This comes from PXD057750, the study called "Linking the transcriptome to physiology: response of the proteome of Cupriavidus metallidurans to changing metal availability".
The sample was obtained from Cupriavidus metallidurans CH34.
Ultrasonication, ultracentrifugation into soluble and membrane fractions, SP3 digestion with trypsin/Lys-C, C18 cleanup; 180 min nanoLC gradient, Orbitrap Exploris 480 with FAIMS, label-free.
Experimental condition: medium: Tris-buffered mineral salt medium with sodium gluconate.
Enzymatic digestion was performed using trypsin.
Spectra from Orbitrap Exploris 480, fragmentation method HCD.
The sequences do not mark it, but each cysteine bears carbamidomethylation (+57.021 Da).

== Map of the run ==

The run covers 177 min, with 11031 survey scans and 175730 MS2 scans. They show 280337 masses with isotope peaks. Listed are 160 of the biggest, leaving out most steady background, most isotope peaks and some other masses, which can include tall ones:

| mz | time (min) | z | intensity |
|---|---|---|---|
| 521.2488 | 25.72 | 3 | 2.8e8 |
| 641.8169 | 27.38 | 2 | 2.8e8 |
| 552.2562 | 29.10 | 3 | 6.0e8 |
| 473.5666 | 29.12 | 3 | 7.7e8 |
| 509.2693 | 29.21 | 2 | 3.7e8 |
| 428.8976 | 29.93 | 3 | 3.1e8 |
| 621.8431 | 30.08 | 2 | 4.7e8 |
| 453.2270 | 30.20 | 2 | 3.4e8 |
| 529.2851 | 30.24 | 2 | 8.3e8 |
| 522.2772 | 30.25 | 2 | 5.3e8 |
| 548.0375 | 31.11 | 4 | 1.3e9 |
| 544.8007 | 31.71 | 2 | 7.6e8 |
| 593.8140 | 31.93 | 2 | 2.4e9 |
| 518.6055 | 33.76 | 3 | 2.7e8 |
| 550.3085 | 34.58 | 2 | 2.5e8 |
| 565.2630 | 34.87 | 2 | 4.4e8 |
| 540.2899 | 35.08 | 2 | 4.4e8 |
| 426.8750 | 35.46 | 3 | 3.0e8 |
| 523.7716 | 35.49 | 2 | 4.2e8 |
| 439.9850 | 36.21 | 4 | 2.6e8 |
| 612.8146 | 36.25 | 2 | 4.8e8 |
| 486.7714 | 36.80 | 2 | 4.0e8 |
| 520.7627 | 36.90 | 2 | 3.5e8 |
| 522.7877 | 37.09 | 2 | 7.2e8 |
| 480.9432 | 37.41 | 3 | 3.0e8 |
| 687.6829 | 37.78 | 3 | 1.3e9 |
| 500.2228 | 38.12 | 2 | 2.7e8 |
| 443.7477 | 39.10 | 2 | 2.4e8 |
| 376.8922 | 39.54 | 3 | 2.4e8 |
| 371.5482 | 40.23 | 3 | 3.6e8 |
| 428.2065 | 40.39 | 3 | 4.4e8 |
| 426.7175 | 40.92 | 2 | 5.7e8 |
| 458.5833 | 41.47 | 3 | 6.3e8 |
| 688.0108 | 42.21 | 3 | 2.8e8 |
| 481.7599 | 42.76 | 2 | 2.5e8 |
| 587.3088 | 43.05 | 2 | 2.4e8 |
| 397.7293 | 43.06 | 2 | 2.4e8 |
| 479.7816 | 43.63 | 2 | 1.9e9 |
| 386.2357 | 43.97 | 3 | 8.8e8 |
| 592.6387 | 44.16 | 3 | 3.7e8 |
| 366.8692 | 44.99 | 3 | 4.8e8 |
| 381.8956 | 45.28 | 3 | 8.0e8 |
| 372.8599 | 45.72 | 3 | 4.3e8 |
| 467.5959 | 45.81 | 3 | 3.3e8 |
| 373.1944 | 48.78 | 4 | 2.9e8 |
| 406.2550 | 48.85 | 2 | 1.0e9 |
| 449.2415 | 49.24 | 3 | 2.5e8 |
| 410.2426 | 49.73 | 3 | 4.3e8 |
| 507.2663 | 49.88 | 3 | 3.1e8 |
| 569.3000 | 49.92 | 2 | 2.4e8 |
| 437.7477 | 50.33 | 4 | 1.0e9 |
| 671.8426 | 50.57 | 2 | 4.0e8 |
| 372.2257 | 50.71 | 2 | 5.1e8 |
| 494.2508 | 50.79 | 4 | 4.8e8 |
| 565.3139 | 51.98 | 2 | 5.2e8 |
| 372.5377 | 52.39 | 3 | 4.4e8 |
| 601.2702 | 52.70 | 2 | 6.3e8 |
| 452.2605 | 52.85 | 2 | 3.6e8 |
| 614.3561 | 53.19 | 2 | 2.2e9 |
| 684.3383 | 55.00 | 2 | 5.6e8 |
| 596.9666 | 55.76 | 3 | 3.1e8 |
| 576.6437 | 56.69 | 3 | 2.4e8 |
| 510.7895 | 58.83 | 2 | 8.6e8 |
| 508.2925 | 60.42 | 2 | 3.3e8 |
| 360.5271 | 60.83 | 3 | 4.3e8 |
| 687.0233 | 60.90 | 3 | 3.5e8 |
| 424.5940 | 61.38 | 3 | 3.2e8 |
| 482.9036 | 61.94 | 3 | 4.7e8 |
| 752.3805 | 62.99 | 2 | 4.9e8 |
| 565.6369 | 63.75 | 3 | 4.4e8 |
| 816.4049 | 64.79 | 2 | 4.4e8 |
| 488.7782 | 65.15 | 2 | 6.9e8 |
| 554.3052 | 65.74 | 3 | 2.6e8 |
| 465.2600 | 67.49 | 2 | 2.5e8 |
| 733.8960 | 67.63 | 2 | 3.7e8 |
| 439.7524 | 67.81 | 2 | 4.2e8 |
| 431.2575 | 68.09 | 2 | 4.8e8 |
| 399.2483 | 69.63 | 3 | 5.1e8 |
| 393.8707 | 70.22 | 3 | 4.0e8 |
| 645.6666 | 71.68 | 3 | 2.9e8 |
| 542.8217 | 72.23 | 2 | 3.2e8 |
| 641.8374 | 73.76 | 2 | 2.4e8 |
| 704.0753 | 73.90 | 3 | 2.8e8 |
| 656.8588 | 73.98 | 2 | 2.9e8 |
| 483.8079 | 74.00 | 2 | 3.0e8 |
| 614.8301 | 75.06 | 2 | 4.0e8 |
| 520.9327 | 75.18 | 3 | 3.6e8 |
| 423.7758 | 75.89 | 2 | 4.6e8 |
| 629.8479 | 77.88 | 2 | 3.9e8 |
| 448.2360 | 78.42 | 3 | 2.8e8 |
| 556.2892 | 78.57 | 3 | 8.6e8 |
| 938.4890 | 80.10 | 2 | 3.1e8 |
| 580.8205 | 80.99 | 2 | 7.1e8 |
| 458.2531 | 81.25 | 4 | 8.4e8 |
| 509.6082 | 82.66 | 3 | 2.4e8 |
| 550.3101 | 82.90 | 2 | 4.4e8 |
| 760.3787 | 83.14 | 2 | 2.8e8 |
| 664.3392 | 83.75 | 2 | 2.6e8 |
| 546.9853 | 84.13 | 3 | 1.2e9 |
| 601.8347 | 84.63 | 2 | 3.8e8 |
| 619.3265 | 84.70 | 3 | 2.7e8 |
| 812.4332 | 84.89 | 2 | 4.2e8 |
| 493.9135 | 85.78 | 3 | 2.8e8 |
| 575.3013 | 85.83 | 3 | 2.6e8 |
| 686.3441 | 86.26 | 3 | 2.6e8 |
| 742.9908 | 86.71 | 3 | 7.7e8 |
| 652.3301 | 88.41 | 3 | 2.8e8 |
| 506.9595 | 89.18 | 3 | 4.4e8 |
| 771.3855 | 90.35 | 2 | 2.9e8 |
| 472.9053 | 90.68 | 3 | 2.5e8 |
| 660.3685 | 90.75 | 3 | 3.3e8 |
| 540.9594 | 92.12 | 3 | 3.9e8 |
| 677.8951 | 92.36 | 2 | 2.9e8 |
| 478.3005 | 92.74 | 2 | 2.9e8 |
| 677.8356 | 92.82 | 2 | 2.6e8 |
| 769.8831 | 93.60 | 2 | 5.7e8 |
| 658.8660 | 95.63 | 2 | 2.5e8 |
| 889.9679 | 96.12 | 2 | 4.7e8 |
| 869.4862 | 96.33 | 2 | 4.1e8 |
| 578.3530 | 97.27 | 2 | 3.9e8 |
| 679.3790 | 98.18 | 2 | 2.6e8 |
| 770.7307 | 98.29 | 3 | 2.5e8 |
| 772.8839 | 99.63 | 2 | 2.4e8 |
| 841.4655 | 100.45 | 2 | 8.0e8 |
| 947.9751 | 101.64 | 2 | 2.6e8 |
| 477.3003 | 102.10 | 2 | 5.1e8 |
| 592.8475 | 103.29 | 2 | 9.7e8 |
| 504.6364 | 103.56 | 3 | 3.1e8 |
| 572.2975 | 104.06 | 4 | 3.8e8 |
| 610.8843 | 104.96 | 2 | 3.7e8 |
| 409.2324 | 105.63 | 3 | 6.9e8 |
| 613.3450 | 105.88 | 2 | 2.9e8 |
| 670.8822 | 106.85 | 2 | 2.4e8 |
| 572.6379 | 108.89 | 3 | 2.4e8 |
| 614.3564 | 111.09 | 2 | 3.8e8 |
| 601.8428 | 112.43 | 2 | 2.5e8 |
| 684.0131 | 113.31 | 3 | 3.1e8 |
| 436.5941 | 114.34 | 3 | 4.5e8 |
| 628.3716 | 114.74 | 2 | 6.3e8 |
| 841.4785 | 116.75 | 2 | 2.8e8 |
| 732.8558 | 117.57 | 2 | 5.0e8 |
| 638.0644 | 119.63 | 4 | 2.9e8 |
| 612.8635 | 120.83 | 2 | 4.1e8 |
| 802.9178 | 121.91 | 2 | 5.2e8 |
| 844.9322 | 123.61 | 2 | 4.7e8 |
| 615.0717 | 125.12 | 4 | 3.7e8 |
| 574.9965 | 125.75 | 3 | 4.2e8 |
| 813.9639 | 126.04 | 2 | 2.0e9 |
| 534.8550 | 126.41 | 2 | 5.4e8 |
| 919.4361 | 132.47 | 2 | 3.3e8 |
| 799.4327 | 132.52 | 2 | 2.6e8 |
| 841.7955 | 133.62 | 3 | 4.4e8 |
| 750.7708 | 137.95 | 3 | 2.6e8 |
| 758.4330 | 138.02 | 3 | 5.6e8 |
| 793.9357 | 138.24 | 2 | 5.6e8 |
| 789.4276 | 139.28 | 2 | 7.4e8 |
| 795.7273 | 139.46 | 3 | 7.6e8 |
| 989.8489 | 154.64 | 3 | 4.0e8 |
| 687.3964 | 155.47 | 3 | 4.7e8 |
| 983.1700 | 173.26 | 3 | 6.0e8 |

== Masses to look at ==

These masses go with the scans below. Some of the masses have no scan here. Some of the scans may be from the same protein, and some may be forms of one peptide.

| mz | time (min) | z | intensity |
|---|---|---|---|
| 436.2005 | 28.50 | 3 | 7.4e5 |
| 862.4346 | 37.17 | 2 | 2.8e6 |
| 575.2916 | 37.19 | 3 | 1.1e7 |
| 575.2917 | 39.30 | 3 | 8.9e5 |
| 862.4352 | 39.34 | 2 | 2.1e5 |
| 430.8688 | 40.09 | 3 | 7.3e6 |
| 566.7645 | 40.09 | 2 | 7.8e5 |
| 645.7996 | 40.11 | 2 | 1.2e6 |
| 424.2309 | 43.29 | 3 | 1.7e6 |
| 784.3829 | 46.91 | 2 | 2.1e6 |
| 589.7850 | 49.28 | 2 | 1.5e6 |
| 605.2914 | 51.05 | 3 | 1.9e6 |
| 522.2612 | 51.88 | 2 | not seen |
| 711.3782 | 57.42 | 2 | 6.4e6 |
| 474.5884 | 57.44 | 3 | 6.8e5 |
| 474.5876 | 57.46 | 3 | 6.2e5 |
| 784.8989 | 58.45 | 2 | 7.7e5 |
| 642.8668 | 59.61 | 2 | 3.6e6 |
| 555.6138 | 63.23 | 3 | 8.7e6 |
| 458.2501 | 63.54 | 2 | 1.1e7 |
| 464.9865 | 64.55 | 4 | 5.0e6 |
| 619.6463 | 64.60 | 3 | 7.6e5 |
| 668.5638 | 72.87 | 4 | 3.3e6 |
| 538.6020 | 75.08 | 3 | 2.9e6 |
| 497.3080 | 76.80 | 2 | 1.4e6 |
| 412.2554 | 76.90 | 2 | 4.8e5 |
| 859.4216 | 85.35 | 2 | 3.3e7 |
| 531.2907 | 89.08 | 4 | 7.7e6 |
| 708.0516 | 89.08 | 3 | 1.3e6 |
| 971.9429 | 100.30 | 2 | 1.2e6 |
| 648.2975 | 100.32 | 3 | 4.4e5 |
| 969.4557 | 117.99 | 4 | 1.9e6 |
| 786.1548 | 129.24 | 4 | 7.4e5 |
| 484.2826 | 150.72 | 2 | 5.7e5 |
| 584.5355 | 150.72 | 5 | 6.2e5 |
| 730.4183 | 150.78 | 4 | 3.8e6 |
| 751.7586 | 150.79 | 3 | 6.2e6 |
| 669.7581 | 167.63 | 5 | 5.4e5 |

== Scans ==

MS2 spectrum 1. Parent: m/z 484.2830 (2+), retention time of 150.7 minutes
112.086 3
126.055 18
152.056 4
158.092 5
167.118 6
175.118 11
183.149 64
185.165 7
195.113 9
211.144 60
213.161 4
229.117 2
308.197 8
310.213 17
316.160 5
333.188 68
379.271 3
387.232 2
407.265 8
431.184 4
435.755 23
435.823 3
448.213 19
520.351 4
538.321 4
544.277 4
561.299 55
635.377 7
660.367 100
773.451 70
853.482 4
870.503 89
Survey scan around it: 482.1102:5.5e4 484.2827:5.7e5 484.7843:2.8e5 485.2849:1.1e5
Possible peptides:
1. PPLVIDTGR [99%]
Source protein: Acyl-CoA transferase/carnitine dehydratase (Rmet_0819, Q1LQ71)
What each peak is:
- y(1), 175.118
- y(3), 333.188
- y(4), 448.213
- y(5), 561.299
- y(6), 660.367
- y(7), 773.451
- y(7)++, 387.232
- y(8), 870.503
- y(8)++, 435.755
- b(2), 195.113
- b(3), 308.197
- b(4), 407.265
- b(5), 520.351
- b(6), 635.377
- y(1)-NH3, 158.092
- y(3)-NH3, 316.160
- y(4)-NH3, 431.184
- y(5)-NH3, 544.277
- y(8)-NH3, 853.482
- a(2), 167.118
- a(4), 379.271
- internal-PL-CO, 183.149
- internal-LV-CO, 185.165
- internal-PL, 211.144
- internal-LV, 213.161
- internal-ID, 229.117
- internal-PLV, 310.213
- internal-PLVID, 538.321
- immonium R-NH3, 112.086

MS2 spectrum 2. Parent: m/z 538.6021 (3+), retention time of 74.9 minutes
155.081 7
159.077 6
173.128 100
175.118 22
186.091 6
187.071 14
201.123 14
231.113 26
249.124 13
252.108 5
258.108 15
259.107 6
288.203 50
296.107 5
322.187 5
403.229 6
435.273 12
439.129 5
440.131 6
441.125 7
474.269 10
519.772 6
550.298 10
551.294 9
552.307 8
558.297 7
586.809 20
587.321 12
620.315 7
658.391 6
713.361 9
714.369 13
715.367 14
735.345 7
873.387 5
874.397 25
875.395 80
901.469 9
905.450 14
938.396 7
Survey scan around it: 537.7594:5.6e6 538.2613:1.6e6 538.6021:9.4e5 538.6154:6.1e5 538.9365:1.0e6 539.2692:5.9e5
Possible peptides:
1. EFEGIHNEALADLR [99%]
Source protein: Phosphoserine aminotransferase (serC, Q1LQH5)
What each peak is:
- y(1), 175.118
- y(2), 288.203
- y(3), 403.229
- y(4), 474.269
- y(6), 658.391
- y(8), 901.469
- y(9)++, 519.772
- b(2)-H2O, 259.107
- b(8)-H2O, 938.396
- a(2), 249.124
Another precursor seems to contribute: TVCYDIFR (2+), giving b(2) 201.123, y(2) 322.187, y(3) 435.273, y(4) 550.298, y(5) 713.361, y(6) 873.387

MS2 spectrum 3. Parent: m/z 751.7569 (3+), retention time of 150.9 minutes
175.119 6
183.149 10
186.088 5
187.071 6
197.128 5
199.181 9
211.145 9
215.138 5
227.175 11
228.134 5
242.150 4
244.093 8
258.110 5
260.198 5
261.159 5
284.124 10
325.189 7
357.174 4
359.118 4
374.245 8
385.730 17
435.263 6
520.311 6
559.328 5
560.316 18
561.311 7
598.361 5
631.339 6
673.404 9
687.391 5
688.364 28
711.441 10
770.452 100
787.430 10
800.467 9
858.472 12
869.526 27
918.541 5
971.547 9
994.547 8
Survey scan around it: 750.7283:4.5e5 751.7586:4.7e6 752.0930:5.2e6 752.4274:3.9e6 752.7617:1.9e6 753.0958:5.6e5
Possible peptides:
1. ILFLQGGAIGEN[Deamidated]GIVPLNLASR [90%]
Source protein: Phosphoserine aminotransferase (serC, Q1LQH5)
What each peak is:
- y(1), 175.119
- y(5), 560.316
- y(6), 673.404
- y(7), 770.452
- y(7)++, 385.730
- y(8), 869.526
- y(8)++, 435.263
- y(10)++, 520.311
- b(2), 227.175
- b(3), 374.245
- b(8), 800.467
- b(5)-NH3, 598.361
- a(2), 199.181
- internal-PL-CO, 183.149
- internal-QG, 186.088
- internal-GE, 187.071
- internal-VP, 197.128
- internal-PL, 211.145
- internal-LN, 228.134
- internal-LQ, 242.150
- internal-LF, 261.159
- internal-PLN, 325.189
- internal-GEN[Deamidated]G, 359.118

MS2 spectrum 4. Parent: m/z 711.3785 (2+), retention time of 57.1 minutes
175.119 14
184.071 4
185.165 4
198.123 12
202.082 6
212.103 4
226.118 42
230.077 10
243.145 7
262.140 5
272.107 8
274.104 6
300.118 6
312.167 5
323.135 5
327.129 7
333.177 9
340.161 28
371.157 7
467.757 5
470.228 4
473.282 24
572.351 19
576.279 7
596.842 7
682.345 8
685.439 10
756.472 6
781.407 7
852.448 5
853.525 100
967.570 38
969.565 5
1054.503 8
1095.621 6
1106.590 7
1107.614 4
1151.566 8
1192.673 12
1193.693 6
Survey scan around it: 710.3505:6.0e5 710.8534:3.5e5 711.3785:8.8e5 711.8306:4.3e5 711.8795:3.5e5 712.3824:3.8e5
Possible peptides:
1. NDPQNPALVGLQR [99%]
Source protein: Phosphoserine aminotransferase (serC, Q1LQH5)
What each peak is:
- y(1), 175.119
- y(4), 473.282
- y(5), 572.351
- y(6), 685.439
- y(7), 756.472
- y(8), 853.525
- y(9), 967.570
- y(10), 1095.621
- y(11), 1192.673
- y(11)++, 596.842
- b(2), 230.077
- b(3), 327.129
- a(2), 202.082
- internal-PQ-CO, 198.123
- internal-NP, 212.103
- internal-PQ, 226.118
- internal-PQN, 340.161

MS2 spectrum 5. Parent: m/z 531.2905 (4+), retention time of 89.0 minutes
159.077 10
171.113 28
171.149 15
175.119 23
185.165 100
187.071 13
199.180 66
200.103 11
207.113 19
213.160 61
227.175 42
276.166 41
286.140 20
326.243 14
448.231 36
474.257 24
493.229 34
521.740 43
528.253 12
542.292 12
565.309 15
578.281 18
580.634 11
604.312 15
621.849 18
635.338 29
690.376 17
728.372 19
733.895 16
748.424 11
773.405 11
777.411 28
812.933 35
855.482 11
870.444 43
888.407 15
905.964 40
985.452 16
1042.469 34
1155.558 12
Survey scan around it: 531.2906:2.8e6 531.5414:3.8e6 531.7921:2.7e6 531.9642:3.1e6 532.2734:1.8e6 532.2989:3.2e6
Possible peptides:
1. IVVADASSHILSRPIDWSR [99%]
Source protein: Phosphoserine aminotransferase (serC, Q1LQH5)
What each peak is:
- y(1), 175.119
- y(3), 448.231
- y(9)++, 565.309
- y(10)++, 621.849
- y(11)++, 690.376
- y(12)++, 733.895
- y(13)++, 777.411
- y(14)++, 812.933
- y(14)+++, 542.292
- y(15)++, 870.444
- y(15)+++, 580.634
- y(16)++, 905.964
- y(16)+++, 604.312
- b(2), 213.160
- a(2), 185.165
- internal-AS, 159.077
- internal-VA, 171.113
- internal-AD, 187.071
- internal-VAD, 286.140
Another precursor seems to contribute: LIVIIGPCSIHDTR (3+), giving b(2) 227.175, y(2) 276.166, b(3) 326.243, y(4) 528.253, y(6) 728.372, y(8) 985.452, y(9) 1042.469, y(10) 1155.558

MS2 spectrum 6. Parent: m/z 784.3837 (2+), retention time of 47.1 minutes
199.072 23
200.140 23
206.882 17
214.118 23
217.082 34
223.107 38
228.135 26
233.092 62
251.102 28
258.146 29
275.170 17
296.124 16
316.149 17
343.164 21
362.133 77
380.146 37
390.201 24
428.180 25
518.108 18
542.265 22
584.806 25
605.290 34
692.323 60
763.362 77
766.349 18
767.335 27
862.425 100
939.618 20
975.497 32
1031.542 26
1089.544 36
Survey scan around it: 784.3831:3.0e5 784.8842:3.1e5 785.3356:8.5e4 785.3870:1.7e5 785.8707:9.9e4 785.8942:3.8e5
Possible peptides:
1. YSEVNIVASSQDQK [99%]
Source protein: Phosphoserine aminotransferase (serC, Q1LQH5)
What each peak is:
- y(2), 275.170
- y(3), 390.201
- y(5), 605.290
- y(6), 692.323
- y(7), 763.362
- y(8), 862.425
- y(9), 975.497
- y(10), 1089.544
- b(2), 251.102
- b(3), 380.146
- y(2)-NH3, 258.146
- b(2)-H2O, 233.092
- b(3)-H2O, 362.133
- a(2), 223.107
- internal-SE-H2O, 199.072
- internal-NI-CO, 200.140
- internal-VN, 214.118
- internal-SE, 217.082
- internal-NI, 228.135
- internal-SEV, 316.149
- internal-EVN, 343.164

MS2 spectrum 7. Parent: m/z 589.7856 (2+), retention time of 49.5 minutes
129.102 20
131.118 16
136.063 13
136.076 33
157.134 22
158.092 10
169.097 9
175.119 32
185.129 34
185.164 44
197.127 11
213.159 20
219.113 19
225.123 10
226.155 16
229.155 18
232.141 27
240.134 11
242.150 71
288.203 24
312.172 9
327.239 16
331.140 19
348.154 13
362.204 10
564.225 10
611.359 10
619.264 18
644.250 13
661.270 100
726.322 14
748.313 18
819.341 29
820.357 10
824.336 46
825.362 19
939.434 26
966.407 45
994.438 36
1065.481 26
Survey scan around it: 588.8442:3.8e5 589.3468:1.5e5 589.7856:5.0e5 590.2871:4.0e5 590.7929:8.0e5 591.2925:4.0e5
Possible peptides:
1. IAGLYPCGDGR [99%]
Source protein: Acyl-CoA transferase/carnitine dehydratase (Rmet_0819, Q1LQ71)
What each peak is:
- y(1), 175.119
- y(2), 232.141
- y(5), 564.225
- y(6), 661.270
- y(6)++, 331.140
- y(7), 824.336
- y(9), 994.438
- y(10), 1065.481
- b(2), 185.129
- b(3), 242.150
- y(1)-NH3, 158.092
- y(6)-NH3, 644.250
- a(2), 157.134
- immonium Y, 136.076

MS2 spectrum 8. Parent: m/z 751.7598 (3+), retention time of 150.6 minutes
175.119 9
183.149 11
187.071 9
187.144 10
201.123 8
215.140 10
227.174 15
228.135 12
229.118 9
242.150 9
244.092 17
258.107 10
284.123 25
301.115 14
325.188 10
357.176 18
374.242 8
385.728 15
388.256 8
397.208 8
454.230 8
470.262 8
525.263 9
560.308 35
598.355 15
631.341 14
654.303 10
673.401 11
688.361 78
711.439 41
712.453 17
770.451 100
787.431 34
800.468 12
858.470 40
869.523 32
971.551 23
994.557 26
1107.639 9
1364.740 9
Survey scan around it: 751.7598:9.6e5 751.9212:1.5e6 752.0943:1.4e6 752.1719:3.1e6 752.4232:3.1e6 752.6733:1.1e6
The same precursor as scan 3 and at about the same time. The peaks in common include scan 3's b(3), b(8), y(1), y(5), y(6), y(7), y(7)++ and y(8).
Possible peptides:
1. ILFLQGGAIGEN[Deamidated]GIVPLNLASR [70%]
Source protein: Phosphoserine aminotransferase (serC, Q1LQH5), if the peptide is right
What each peak is:
- y(1), 175.119
- y(5), 560.308
- y(6), 673.401
- y(7), 770.451
- y(7)++, 385.728
- y(8), 869.523
- b(2), 227.174
- b(3), 374.242
- b(8), 800.468
- b(5)-NH3, 598.355
- internal-GAI, 242.150
- internal-PLN, 325.188

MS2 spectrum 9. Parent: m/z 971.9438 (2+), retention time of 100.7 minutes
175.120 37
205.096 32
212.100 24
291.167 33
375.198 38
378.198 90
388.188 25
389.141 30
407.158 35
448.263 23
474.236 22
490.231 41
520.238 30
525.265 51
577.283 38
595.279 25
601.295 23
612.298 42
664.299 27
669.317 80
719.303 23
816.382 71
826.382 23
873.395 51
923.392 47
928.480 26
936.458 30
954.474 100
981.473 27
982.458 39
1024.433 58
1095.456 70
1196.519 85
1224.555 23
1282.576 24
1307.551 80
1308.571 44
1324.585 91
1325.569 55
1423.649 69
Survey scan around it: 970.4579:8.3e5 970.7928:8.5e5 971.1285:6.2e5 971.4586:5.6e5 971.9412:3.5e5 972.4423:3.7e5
Possible peptides:
1. GFDSLVQTATGFNDDEAR [99%]
Source protein: Acyl-CoA transferase/carnitine dehydratase (Rmet_0819, Q1LQ71)
What each peak is:
- y(1), 175.120
- y(3), 375.198
- y(4), 490.231
- y(6), 719.303
- y(8), 923.392
- y(9), 1024.433
- y(10), 1095.456
- y(11), 1196.519
- y(12), 1324.585
- y(13), 1423.649
- b(2), 205.096
- b(4), 407.158
- b(5), 520.238
- y(12)-NH3, 1307.551
- b(4)-H2O, 389.141
- b(6)-H2O, 601.295

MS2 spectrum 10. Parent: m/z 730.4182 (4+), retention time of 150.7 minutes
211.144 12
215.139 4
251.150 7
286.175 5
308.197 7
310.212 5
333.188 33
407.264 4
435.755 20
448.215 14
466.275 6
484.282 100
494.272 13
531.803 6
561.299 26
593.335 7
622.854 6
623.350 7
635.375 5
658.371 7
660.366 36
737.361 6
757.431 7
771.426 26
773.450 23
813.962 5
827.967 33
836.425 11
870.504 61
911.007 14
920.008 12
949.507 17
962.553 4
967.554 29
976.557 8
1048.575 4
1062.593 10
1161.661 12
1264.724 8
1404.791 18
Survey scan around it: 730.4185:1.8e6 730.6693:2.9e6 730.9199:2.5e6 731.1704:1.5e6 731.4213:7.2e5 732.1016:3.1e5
Compared with scan 1, the neutral mass is about 1951.09 Da heavier. The peaks in common include scan 1's y(3), y(4), y(5), y(6), y(7), y(8) and y(8)++.
Possible peptides:
1. TLAAHGADVLLVTAAHLPSIPPLVIDTGR [99%]
Source protein: Acyl-CoA transferase/carnitine dehydratase (Rmet_0819, Q1LQ71)
What each peak is:
- y(3), 333.188
- y(4), 448.215
- y(5), 561.299
- y(6), 660.366
- y(7), 773.450
- y(8), 870.504
- y(8)++, 435.755
- y(9), 967.554
- y(9)++, 484.282
- y(12), 1264.724
- b(2), 215.139
- b(3), 286.175
- b(5), 494.272
- b(8), 737.361
- b(9), 836.425
- b(10), 949.507
- b(11), 1062.593
- b(11)++, 531.803
- b(12), 1161.661
- b(15), 1404.791
- b(16)++, 771.426
- b(17)++, 827.967
- b(19)++, 920.008
- b(20)++, 976.557
- b(13)-H2O++, 622.854
- b(14)-H2O++, 658.371
- b(19)-H2O++, 911.007
- a(5), 466.275
- internal-LP, 211.144
- internal-HL, 251.150
- internal-IPP, 308.197
- internal-PLV, 310.212
- internal-PPLV, 407.264
- internal-PPLVID, 635.375
- b(13)-H2O++ M+1, 623.350

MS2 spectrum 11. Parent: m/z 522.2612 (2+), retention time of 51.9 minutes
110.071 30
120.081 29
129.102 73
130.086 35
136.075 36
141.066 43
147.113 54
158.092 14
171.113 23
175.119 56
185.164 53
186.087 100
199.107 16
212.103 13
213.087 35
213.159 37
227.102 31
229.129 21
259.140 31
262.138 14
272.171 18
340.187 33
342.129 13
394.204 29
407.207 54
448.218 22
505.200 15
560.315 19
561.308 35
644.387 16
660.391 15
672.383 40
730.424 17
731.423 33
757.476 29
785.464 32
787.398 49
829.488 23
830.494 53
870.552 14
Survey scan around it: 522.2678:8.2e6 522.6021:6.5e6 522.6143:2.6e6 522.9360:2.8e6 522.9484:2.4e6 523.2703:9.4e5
Possible peptides:
1. GGAAPELWDK [99%]
Source protein: Acyl-CoA transferase/carnitine dehydratase (Rmet_0819, Q1LQ71)
What each peak is:
- y(1), 147.113
- y(2), 262.138
- y(3), 448.218
- y(4), 561.308
- y(6), 787.398
- y(6)++, 394.204
- b(3), 186.087
- y(1)-H2O, 129.102
- y(1)-NH3, 130.086
- a(3), 158.092
- internal-PEL, 340.187

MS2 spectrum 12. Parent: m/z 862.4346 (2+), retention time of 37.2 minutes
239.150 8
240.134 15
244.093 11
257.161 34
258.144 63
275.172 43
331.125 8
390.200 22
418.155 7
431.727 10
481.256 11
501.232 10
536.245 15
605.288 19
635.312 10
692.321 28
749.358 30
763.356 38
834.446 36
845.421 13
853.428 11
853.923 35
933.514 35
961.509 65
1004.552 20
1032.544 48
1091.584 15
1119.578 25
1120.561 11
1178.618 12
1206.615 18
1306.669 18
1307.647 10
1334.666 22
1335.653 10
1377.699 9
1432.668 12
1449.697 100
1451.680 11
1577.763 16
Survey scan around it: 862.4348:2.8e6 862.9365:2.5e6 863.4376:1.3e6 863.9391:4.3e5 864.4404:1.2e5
Compared with scan 6, the neutral mass is about 156.10 Da heavier. Shared peaks include that scan's y(2), y(3), y(5), y(6) and y(7). Moved by the same mass: that scan's b(3) to 536.245 (b(4) here).
Possible peptides:
1. RYSEVNIVASSQDQK [99%]
Source protein: Phosphoserine aminotransferase (serC, Q1LQH5)
What each peak is:
- y(2), 275.172
- y(3), 390.200
- y(5), 605.288
- y(6), 692.321
- y(7), 763.356
- b(4), 536.245
- b(5), 635.312
- b(6), 749.358
- b(7)++, 431.727
- b(8), 961.509
- b(8)++, 481.256
- b(9), 1032.544
- b(10), 1119.578
- b(11), 1206.615
- b(12), 1334.666
- b(13), 1449.697
- b(14), 1577.763
- y(2)-H2O, 257.161
- y(2)-NH3, 258.144
- y(4)-NH3, 501.232
- b(7)-NH3, 845.421
- b(13)-NH3, 1432.668
- a(8), 933.514
- a(9), 1004.552
- a(10), 1091.584
- a(11), 1178.618
- a(12), 1306.669
- parent-H2O++, 853.428
- parent-NH3++, 853.923
- internal-QD, 244.093
- internal-SQD, 331.125
- internal-SSQD, 418.155

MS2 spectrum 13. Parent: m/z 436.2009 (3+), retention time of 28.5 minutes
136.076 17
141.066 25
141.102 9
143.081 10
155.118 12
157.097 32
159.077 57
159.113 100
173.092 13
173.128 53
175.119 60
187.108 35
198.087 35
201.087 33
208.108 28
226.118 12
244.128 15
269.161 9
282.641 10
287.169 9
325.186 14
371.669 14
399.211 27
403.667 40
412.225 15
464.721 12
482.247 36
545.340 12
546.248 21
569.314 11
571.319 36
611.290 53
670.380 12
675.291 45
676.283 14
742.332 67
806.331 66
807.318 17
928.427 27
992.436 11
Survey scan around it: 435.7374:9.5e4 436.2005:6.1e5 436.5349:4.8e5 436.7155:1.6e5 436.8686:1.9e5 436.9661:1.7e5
Possible peptides:
1. GTGVSVMEM[Oxidation]SHR [99%]
Source protein: Phosphoserine aminotransferase (serC, Q1LQH5)
What each peak is:
- y(1), 175.119
- y(3), 399.211
- y(4), 546.248
- y(5), 675.291
- y(6), 806.331
- y(6)++, 403.667
- y(8), 992.436
- b(2), 159.077
- y(4)-CH4SO, 482.247
- y(5)-CH4SO, 611.290
- y(6)-CH4SO, 742.332
- y(6)-CH4SO++, 371.669
- y(8)-CH4SO, 928.427
- b(2)-H2O, 141.066
- b(3)-H2O, 198.087
- internal-GVS-H2O, 226.118
- internal-GVS, 244.128

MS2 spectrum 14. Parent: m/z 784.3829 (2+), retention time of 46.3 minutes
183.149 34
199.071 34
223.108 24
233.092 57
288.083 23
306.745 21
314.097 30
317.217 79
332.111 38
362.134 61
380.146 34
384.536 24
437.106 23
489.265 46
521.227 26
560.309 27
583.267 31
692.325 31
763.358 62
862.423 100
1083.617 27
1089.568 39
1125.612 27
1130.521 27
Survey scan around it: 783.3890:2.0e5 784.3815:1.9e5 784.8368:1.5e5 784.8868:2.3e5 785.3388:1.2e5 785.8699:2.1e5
The same precursor as scan 6. The peaks in common include that scan's b(3), y(6), y(7), y(8) and y(10).
Possible peptides:
1. YSEVNIVASSQDQK [90%]
Source protein: Phosphoserine aminotransferase (serC, Q1LQH5)
What each peak is:
- y(6), 692.325
- y(7), 763.358
- y(8), 862.423
- y(10), 1089.568
- b(3), 380.146
- b(2)-H2O, 233.092
- b(3)-H2O, 362.134
- a(2), 223.108

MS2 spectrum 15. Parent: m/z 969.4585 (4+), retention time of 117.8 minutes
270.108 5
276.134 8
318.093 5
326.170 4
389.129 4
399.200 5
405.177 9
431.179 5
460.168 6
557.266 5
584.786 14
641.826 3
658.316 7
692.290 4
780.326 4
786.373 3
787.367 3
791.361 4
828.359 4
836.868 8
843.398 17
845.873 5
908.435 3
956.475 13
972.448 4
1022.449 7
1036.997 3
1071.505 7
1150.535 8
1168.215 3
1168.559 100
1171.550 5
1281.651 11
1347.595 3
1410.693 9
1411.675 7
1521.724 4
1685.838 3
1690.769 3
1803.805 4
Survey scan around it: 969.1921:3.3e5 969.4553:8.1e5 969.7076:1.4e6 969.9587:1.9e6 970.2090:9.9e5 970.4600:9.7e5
Possible peptides:
1. LSDDAAYVHLCTNETIVGTEFQEIPDIGQTGTHDK [90%]
Source protein: Phosphoserine aminotransferase (serC, Q1LQH5)
What each peak is:
- y(3), 399.200
- y(5), 557.266
- y(6), 658.316
- y(7), 786.373
- y(8), 843.398
- y(9), 956.475
- y(10), 1071.505
- y(11), 1168.559
- y(11)++, 584.786
- y(12), 1281.651
- y(13), 1410.693
- y(15), 1685.838
- b(4), 431.179
- b(9), 972.448
- b(15), 1690.769
- b(15)++, 845.873
- b(16), 1803.805
- y(11)-H2O, 1150.535
- y(14)-NH3, 1521.724
- b(15)-H2O++, 836.868
- internal-FQ, 276.134
- internal-SDD, 318.093
- internal-IPD, 326.170
- internal-SDDA, 389.129
- internal-EFQ, 405.177

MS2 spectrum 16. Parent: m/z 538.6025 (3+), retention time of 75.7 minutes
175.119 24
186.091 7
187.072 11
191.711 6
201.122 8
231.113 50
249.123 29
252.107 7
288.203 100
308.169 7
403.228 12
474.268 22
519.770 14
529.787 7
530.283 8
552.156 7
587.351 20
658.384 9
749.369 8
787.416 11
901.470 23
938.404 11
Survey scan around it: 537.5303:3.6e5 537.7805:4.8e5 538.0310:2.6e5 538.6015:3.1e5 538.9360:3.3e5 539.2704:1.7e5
The same precursor as scan 2. The peaks in common include that scan's y(1), y(2), y(3), y(4), y(6), y(8) and y(9)++.
Possible peptides:
1. EFEGIHNEALADLR [99%]
Source protein: Phosphoserine aminotransferase (serC, Q1LQH5)
What each peak is:
- y(1), 175.119
- y(2), 288.203
- y(3), 403.228
- y(4), 474.268
- y(5), 587.351
- y(6), 658.384
- y(8), 901.470
- y(9)++, 519.770
- b(8)-H2O, 938.404
- a(2), 249.123
- internal-EG, 187.072
- internal-HN, 252.107
- internal-GIH, 308.169

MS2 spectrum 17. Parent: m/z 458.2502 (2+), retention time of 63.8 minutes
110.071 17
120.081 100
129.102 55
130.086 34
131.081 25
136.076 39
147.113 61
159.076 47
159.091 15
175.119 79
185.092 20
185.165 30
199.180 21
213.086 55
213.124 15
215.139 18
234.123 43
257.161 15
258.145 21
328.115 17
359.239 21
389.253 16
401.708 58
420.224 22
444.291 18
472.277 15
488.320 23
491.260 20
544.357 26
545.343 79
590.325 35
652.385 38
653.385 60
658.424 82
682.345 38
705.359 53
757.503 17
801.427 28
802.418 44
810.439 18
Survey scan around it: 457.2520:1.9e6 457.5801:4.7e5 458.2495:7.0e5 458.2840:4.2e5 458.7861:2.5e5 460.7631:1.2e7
Possible peptides:
1. IPDVASWK [99%]
Source protein: Phosphoserine aminotransferase (serC, Q1LQH5)
What each peak is:
- y(1), 147.113
- y(3), 420.224
- y(4), 491.260
- y(5), 590.325
- y(6), 705.359
- y(7), 802.418
- y(7)++, 401.708
- y(1)-H2O, 129.102
- y(1)-NH3, 130.086
- internal-VAS, 258.145
- immonium W, 159.091

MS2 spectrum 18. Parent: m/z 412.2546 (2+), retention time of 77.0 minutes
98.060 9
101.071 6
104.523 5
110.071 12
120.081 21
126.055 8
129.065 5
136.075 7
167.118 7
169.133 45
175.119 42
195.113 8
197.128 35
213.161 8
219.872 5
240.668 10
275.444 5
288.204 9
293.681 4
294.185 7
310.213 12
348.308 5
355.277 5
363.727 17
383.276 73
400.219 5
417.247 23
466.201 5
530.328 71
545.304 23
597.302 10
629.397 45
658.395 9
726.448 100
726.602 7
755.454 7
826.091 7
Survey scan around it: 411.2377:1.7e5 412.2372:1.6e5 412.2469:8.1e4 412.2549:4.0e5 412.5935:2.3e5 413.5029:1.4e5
Possible peptides:
1. PPVIIER [99%]
Source protein: Acyl-CoA transferase/carnitine dehydratase (Rmet_0819, Q1LQ71)
What each peak is:
- y(1), 175.119
- y(3), 417.247
- y(4), 530.328
- y(5), 629.397
- y(6), 726.448
- y(6)++, 363.727
- b(2), 195.113
- b(3), 294.185
- y(3)-NH3, 400.219
- a(2), 167.118
- internal-PV-CO, 169.133
- internal-PV, 197.128
- internal-VI, 213.161
- internal-PVI, 310.213

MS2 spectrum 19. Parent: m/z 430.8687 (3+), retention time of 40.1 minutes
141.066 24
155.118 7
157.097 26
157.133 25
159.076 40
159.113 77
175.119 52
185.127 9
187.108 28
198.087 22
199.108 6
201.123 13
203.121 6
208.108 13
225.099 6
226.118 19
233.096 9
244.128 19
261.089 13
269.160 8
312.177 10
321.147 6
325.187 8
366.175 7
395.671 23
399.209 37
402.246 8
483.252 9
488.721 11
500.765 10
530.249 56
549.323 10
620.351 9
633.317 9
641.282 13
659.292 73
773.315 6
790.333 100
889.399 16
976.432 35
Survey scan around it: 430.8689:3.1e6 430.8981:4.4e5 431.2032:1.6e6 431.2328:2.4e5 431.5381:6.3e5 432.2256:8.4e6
Compared with scan 13, the neutral mass is about 16.00 Da lighter. Recurring here: that scan's b(2), y(1) and y(3). Moved by the same mass, divided by the ion's charge: that scan's y(4) to 530.249, y(5) to 659.292, y(6) to 790.333, y(6)++ to 395.671, y(8) to 976.432.
Possible peptides:
1. GTGVSVMEMSHR [99%]
Source protein: Phosphoserine aminotransferase (serC, Q1LQH5)
What each peak is:
- y(1), 175.119
- y(2), 312.177
- y(3), 399.209
- y(4), 530.249
- y(5), 659.292
- y(6), 790.333
- y(6)++, 395.671
- y(7), 889.399
- y(8), 976.432
- y(8)++, 488.721
- b(2), 159.076
- y(5)-H2O, 641.282
- y(5)-H2O++, 321.147
- b(2)-H2O, 141.066
- b(3)-H2O, 198.087
- b(6)-H2O, 483.252
- internal-GV, 157.097
- internal-VS-CO, 159.113
- internal-VS, 187.108
- internal-SH, 225.099
- internal-GVS-H2O, 226.118
- internal-ME-CO, 233.096
- internal-GVS, 244.128
- internal-ME, 261.089

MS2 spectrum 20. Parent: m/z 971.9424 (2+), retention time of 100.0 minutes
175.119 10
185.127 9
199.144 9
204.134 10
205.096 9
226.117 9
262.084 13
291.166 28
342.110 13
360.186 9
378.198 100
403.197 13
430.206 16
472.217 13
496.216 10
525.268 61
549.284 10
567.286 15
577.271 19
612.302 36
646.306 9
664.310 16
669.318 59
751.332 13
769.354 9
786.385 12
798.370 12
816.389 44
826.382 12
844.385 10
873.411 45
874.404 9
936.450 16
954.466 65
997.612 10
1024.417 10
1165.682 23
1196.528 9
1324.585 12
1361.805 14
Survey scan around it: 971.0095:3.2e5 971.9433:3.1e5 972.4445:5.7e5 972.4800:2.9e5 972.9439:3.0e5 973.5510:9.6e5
Same precursor as scan 9. The peaks in common include that scan's b(2), y(1), y(9), y(11) and y(12).
Possible peptides:
1. GFDSLVQTATGFNDDEAR [90%]
Source protein: Acyl-CoA transferase/carnitine dehydratase (Rmet_0819, Q1LQ71)
What each peak is:
- y(1), 175.119
- y(9), 1024.417
- y(11), 1196.528
- y(12), 1324.585
- b(2), 205.096
- y(4)-H2O, 472.217

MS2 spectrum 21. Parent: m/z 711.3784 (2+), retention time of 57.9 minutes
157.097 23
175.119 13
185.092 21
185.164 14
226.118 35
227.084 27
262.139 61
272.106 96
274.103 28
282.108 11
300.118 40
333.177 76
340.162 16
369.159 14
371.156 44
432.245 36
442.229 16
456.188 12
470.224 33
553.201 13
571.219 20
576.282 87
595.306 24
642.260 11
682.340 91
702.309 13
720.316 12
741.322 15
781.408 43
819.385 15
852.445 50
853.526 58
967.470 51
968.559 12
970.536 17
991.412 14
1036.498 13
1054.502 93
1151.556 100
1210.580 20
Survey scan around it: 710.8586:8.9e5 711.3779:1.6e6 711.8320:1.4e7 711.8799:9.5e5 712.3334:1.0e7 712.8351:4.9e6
Possible peptides:
1. NDPQNPALVGLQR [60%]
Source protein: Phosphoserine aminotransferase (serC, Q1LQH5), if the peptide is right
What each peak is:
- y(1), 175.119
- y(8), 853.526

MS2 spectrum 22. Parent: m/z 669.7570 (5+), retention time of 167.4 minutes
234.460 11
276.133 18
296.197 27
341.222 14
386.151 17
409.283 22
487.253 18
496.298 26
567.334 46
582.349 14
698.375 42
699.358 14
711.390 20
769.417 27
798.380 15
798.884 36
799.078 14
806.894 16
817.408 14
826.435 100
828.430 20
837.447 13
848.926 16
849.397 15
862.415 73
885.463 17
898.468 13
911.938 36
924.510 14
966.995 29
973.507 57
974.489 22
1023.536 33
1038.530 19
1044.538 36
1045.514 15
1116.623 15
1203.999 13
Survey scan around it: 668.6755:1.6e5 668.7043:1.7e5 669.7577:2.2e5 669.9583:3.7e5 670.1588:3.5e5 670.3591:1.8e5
Possible peptides:
1. AAGSTEPKPLPAQVLDHAAGYLLAFGAMAALHR [90%]
Source protein: Acyl-CoA transferase/carnitine dehydratase (Rmet_0819, Q1LQ71)
What each peak is:
- y(4), 496.298
- y(5), 567.334
- y(6), 698.375
- y(7), 769.417
- y(8), 826.435
- y(9), 973.507
- y(9)++, 487.253
- y(10), 1044.538
- y(17)++, 885.463
- internal-AFG, 276.133

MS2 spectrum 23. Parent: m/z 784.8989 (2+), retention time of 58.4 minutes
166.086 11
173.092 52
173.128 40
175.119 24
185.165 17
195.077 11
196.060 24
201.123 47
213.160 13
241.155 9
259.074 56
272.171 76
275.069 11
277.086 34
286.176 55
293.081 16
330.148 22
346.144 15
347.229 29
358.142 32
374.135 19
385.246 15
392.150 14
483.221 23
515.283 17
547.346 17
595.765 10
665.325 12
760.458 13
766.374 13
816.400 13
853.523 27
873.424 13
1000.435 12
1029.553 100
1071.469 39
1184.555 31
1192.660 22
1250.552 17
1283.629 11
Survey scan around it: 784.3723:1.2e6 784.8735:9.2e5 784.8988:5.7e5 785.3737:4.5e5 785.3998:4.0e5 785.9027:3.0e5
Possible peptides:
1. M[Oxidation]NDPQNPALVGLQR [30%]
Source protein: Phosphoserine aminotransferase (serC, Q1LQH5), if the peptide is right
What each peak is:
- y(1), 175.119
- y(8), 853.523
- y(11), 1192.660

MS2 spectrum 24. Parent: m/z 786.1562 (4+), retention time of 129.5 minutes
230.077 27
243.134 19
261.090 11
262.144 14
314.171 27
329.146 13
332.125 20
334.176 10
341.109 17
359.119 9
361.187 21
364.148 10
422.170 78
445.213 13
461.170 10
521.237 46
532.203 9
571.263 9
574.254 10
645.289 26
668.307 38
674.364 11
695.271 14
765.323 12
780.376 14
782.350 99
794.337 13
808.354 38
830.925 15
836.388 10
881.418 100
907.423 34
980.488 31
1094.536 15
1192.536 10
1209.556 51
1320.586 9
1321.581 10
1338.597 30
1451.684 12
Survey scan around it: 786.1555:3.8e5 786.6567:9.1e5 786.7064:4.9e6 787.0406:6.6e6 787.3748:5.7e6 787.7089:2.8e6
Possible peptides: no reliable match

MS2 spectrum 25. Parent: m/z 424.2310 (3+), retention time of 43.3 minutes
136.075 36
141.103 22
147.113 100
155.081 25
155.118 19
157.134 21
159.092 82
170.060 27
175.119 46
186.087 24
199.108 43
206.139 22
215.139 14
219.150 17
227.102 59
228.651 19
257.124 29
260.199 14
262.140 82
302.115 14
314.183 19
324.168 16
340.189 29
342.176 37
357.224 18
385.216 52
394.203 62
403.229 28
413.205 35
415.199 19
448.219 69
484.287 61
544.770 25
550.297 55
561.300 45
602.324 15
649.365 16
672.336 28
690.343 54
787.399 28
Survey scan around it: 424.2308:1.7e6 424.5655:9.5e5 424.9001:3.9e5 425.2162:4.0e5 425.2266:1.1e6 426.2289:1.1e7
Compared with scan 11, the neutral mass is about 227.16 Da heavier. Recurring here: that scan's y(1), y(2), y(3), y(4), y(6) and y(6)++.
Possible peptides:
1. VKGGAAPELWDK [99%]
Source protein: Acyl-CoA transferase/carnitine dehydratase (Rmet_0819, Q1LQ71)
What each peak is:
- y(1), 147.113
- y(2), 262.140
- y(3), 448.219
- y(4), 561.300
- y(5), 690.343
- y(6), 787.399
- y(6)++, 394.203
- b(6), 484.287
- y(5)-H2O, 672.336
- b(9)-H2O++, 403.229
- internal-GGA, 186.087
- internal-PE-CO, 199.108
- internal-PE, 227.102
- internal-GGAA, 257.124
- internal-WD, 302.115
- internal-KGGA, 314.183
- internal-PEL, 340.189
- internal-LWD, 415.199
- immonium W, 159.092

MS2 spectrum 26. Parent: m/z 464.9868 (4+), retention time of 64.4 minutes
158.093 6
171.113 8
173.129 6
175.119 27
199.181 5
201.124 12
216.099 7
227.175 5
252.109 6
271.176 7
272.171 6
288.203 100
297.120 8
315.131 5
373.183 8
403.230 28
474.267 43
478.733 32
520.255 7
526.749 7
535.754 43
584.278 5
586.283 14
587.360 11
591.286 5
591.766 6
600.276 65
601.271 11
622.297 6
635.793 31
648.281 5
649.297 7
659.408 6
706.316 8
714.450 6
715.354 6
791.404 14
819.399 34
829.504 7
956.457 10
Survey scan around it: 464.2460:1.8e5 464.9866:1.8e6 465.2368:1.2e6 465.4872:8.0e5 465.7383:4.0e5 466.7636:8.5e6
Compared with scan 16, the neutral mass is about 243.13 Da heavier. Recurring here: that scan's y(1), y(2), y(3) and y(4).
Possible peptides:
1. SREFEGIHNEALADLR [99%]
Source protein: Phosphoserine aminotransferase (serC, Q1LQH5)
What each peak is:
- y(1), 175.119
- y(2), 288.203
- y(3), 403.230
- y(4), 474.267
- b(3), 373.183
- b(4), 520.255
- b(5), 649.297
- b(6), 706.316
- b(7), 819.399
- b(8), 956.457
- b(8)++, 478.733
- b(9)++, 535.754
- b(10)++, 600.276
- b(11)++, 635.793
- y(1)-NH3, 158.093
- y(2)-NH3, 271.176
- b(9)-H2O++, 526.749
- b(10)-NH3++, 591.766
- a(7), 791.404
- internal-GI, 171.113
- internal-HN, 252.109
- internal-NEA-H2O, 297.120
- internal-NEA, 315.131

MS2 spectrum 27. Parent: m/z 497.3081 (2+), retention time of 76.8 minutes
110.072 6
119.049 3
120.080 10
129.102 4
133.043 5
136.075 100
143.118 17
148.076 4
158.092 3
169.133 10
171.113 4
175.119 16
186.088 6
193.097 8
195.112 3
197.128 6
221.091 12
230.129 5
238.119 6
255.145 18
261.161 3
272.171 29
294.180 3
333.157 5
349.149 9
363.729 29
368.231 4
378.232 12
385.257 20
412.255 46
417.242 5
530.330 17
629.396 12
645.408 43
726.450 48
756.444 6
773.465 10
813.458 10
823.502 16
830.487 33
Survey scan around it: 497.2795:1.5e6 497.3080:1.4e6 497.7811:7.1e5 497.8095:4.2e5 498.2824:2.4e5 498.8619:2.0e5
Against scan 18, this peptide measures about 170.11 Da heavier. Recurring here: that scan's y(1), y(3), y(4), y(5), y(6) and y(6)++.
Possible peptides:
1. GLPPVIIER [99%]
Source protein: Acyl-CoA transferase/carnitine dehydratase (Rmet_0819, Q1LQ71)
What each peak is:
- y(1), 175.119
- y(3), 417.242
- y(4), 530.330
- y(5), 629.396
- y(6), 726.450
- y(6)++, 363.729
- y(7), 823.502
- y(7)++, 412.255
- b(2), 171.113
- y(1)-NH3, 158.092
- a(2), 143.118
- internal-PPV, 294.180
Another precursor seems to contribute: YGQFLLPR (2+), giving b(2) 221.091, y(2) 272.171, b(3) 349.149, y(3) 385.257, y(5) 645.408, y(6) 773.465, y(7) 830.487

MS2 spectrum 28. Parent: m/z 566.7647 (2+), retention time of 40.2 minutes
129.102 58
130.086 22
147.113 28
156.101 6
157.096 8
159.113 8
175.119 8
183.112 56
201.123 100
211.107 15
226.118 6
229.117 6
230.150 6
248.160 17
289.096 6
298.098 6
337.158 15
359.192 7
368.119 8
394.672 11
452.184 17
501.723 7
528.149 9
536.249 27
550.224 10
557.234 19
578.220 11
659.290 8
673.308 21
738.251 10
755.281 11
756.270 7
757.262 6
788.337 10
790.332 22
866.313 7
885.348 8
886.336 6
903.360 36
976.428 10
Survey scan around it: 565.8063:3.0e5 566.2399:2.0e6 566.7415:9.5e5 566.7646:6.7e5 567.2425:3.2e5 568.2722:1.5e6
Against scan 19, this peptide measures about 158.07 Da lighter. The two peak together, so the shorter may have broken off the longer in the ion source. Shared peaks include scan 19's y(1), y(5), y(6) and y(8).
Possible peptides:
1. GVSVMEMSHR [75%]
Source protein: Phosphoserine aminotransferase (serC, Q1LQH5), if the peptide is right
What each peak is:
- y(1), 175.119
- y(5), 659.290
- y(6), 790.332
- y(8), 976.428
- b(2), 157.096
- b(3)-H2O, 226.118
- a(2), 129.102

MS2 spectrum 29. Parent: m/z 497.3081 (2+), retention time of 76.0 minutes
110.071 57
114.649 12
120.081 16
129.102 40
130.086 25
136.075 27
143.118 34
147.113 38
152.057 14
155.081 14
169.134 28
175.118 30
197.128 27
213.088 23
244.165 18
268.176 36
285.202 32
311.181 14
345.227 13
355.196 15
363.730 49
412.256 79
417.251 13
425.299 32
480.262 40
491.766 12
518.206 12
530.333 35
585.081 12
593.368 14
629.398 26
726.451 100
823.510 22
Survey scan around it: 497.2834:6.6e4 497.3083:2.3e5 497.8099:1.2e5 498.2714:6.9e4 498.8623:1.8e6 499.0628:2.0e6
The same precursor as scan 27. Recurring here: that scan's y(1), y(3), y(4), y(5), y(6), y(6)++, y(7) and y(7)++.
Possible peptides:
1. GLPPVIIER [99%]
Source protein: Acyl-CoA transferase/carnitine dehydratase (Rmet_0819, Q1LQ71)
What each peak is:
- y(1), 175.118
- y(3), 417.251
- y(4), 530.333
- y(5), 629.398
- y(6), 726.451
- y(6)++, 363.730
- y(7), 823.510
- y(7)++, 412.256
- a(2), 143.118
- internal-PV-CO, 169.134
- internal-PV, 197.128

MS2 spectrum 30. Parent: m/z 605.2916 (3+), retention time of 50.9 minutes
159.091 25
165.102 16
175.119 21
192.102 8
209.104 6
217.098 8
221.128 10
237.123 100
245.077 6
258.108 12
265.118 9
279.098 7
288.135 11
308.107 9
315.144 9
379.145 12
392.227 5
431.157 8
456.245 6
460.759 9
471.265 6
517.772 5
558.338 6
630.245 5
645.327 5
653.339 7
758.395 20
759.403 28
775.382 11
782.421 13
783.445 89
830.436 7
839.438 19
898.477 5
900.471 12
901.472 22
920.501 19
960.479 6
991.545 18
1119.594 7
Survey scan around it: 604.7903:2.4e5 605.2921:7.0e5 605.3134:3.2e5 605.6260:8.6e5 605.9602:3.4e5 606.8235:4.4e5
Possible peptides:
1. TYDEWQAHPQAQALR [99%]
Source protein: Acyl-CoA transferase/carnitine dehydratase (Rmet_0819, Q1LQ71)
What each peak is:
- y(1), 175.119
- y(5), 558.338
- y(7), 783.445
- y(7)++, 392.227
- y(8), 920.501
- y(8)++, 460.759
- y(9), 991.545
- y(10), 1119.594
- y(11)++, 653.339
- y(13)++, 775.382
- b(2), 265.118
- a(2), 237.123
- internal-AH, 209.104
- internal-DE, 245.077
- internal-YD, 279.098
- internal-WQ, 315.144
- internal-DEW, 431.157
- immonium W, 159.091

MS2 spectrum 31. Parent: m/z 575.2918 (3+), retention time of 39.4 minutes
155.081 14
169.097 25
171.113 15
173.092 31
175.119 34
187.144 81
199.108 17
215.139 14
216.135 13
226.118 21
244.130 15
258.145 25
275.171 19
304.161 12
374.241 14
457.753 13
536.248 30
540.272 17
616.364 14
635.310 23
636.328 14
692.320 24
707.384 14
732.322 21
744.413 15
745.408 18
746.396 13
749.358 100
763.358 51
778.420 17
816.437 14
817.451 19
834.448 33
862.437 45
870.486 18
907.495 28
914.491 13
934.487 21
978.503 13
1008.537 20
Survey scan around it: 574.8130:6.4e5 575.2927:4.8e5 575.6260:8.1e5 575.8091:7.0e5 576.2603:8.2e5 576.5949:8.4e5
Same neutral mass as scan 12, at another charge, but 2 min later. The peaks in common include scan 12's b(4), b(5), b(6), y(2), y(6) and y(7).
Possible peptides:
1. RYSEVNIVASSQDQK [99%]
Source protein: Phosphoserine aminotransferase (serC, Q1LQH5)
What each peak is:
- y(2), 275.171
- y(6), 692.320
- y(7), 763.358
- b(4), 536.248
- b(5), 635.310
- b(6), 749.358
- b(7), 862.437
- y(2)-NH3, 258.145
- b(6)-NH3, 732.322
- a(7), 834.448

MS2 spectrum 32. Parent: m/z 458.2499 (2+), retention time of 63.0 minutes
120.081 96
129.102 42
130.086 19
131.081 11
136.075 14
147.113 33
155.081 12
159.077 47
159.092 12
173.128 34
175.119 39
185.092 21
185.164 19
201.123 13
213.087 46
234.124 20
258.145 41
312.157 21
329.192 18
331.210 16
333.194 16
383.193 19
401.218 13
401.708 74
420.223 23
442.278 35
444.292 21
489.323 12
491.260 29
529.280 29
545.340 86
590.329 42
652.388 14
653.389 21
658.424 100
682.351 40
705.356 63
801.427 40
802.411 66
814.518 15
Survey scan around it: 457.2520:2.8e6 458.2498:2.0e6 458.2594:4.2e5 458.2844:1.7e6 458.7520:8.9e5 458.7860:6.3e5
Same precursor as scan 17. The peaks in common include that scan's y(1), y(3), y(4), y(5), y(6), y(7) and y(7)++.
Possible peptides:
1. IPDVASWK [99%]
Source protein: Phosphoserine aminotransferase (serC, Q1LQH5)
What each peak is:
- y(1), 147.113
- y(2), 333.194
- y(3), 420.223
- y(4), 491.260
- y(5), 590.329
- y(6), 705.356
- y(7), 802.411
- y(7)++, 401.708
- y(1)-H2O, 129.102
- y(1)-NH3, 130.086
- internal-VAS, 258.145
- internal-PDV, 312.157
- internal-PDVA, 383.193
- immonium W, 159.092

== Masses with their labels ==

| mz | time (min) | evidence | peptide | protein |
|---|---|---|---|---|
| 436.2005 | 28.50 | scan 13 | GTGVSVMEM[Oxidation]SHR | serC |
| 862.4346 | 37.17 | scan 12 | RYSEVNIVASSQDQK | serC |
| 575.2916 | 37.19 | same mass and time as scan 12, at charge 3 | RYSEVNIVASSQDQK | serC |
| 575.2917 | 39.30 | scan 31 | RYSEVNIVASSQDQK | serC |
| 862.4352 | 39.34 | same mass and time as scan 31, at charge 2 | RYSEVNIVASSQDQK | serC |
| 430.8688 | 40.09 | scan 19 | GTGVSVMEMSHR | serC |
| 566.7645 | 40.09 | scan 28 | GVSVMEMSHR (uncertain) | serC, if the peptide is right |
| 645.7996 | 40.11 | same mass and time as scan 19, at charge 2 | GTGVSVMEMSHR | serC |
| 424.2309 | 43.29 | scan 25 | VKGGAAPELWDK | Acyl-CoA transferase/carnitine dehydratase (Q1LQ71) |
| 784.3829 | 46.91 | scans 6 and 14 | YSEVNIVASSQDQK | serC |
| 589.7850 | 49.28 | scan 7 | IAGLYPCGDGR | Acyl-CoA transferase/carnitine dehydratase (Q1LQ71) |
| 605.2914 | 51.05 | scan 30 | TYDEWQAHPQAQALR | Acyl-CoA transferase/carnitine dehydratase (Q1LQ71) |
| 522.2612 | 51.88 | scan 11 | GGAAPELWDK | Acyl-CoA transferase/carnitine dehydratase (Q1LQ71) |
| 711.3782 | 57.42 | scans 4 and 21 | NDPQNPALVGLQR | serC |
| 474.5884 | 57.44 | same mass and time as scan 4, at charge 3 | NDPQNPALVGLQR | serC |
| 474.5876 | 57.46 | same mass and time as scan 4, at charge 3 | NDPQNPALVGLQR | serC |
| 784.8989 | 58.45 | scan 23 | M[Oxidation]NDPQNPALVGLQR (only a guess) | serC, if the peptide is right |
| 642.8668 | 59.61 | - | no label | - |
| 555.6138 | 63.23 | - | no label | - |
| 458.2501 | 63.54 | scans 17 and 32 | IPDVASWK | serC |
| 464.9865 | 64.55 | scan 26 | SREFEGIHNEALADLR | serC |
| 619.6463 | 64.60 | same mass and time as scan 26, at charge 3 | SREFEGIHNEALADLR | serC |
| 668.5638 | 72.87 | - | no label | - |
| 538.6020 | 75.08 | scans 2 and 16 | EFEGIHNEALADLR | serC |
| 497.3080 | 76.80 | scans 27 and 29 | GLPPVIIER | Acyl-CoA transferase/carnitine dehydratase (Q1LQ71) |
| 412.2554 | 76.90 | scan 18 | PPVIIER | Acyl-CoA transferase/carnitine dehydratase (Q1LQ71) |
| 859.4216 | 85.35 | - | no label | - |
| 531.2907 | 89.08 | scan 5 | IVVADASSHILSRPIDWSR | serC |
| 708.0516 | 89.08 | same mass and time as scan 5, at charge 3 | IVVADASSHILSRPIDWSR | serC |
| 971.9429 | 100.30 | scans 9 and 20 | GFDSLVQTATGFNDDEAR | Acyl-CoA transferase/carnitine dehydratase (Q1LQ71) |
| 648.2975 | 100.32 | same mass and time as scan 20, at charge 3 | GFDSLVQTATGFNDDEAR | Acyl-CoA transferase/carnitine dehydratase (Q1LQ71) |
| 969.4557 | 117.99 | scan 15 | LSDDAAYVHLCTNETIVGTEFQEIPDIGQTGTHDK | serC |
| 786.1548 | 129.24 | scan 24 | no label | - |
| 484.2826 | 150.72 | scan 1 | PPLVIDTGR | Acyl-CoA transferase/carnitine dehydratase (Q1LQ71) |
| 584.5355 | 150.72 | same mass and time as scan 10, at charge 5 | TLAAHGADVLLVTAAHLPSIPPLVIDTGR | Acyl-CoA transferase/carnitine dehydratase (Q1LQ71) |
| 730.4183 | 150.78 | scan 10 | TLAAHGADVLLVTAAHLPSIPPLVIDTGR | Acyl-CoA transferase/carnitine dehydratase (Q1LQ71) |
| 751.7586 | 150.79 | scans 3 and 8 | ILFLQGGAIGEN[Deamidated]GIVPLNLASR | serC |
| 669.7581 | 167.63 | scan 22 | AAGSTEPKPLPAQVLDHAAGYLLAFGAMAALHR | Acyl-CoA transferase/carnitine dehydratase (Q1LQ71) |

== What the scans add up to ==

- Scans 1, 7, 9, 10, 11, 18, 20, 22, 25, 27, 29 and 30: 10 peptides of Acyl-CoA transferase/carnitine dehydratase (Rmet_0819, Q1LQ71). These scans cover residues 98-120, 176-199, 244-272 and 345-395 of its 483 residues.
- Scans 2, 3, 4, 5, 6, 12, 13, 14, 15, 16, 17, 19, 26, 31 and 32: 10 peptides of Phosphoserine aminotransferase (serC, Q1LQH5). These scans cover residues 2-14, 47-74, 85-106, 132-146, 150-192 and 195-213 of its 387 residues. Scans 8, 21, 23 and 28 may belong here too.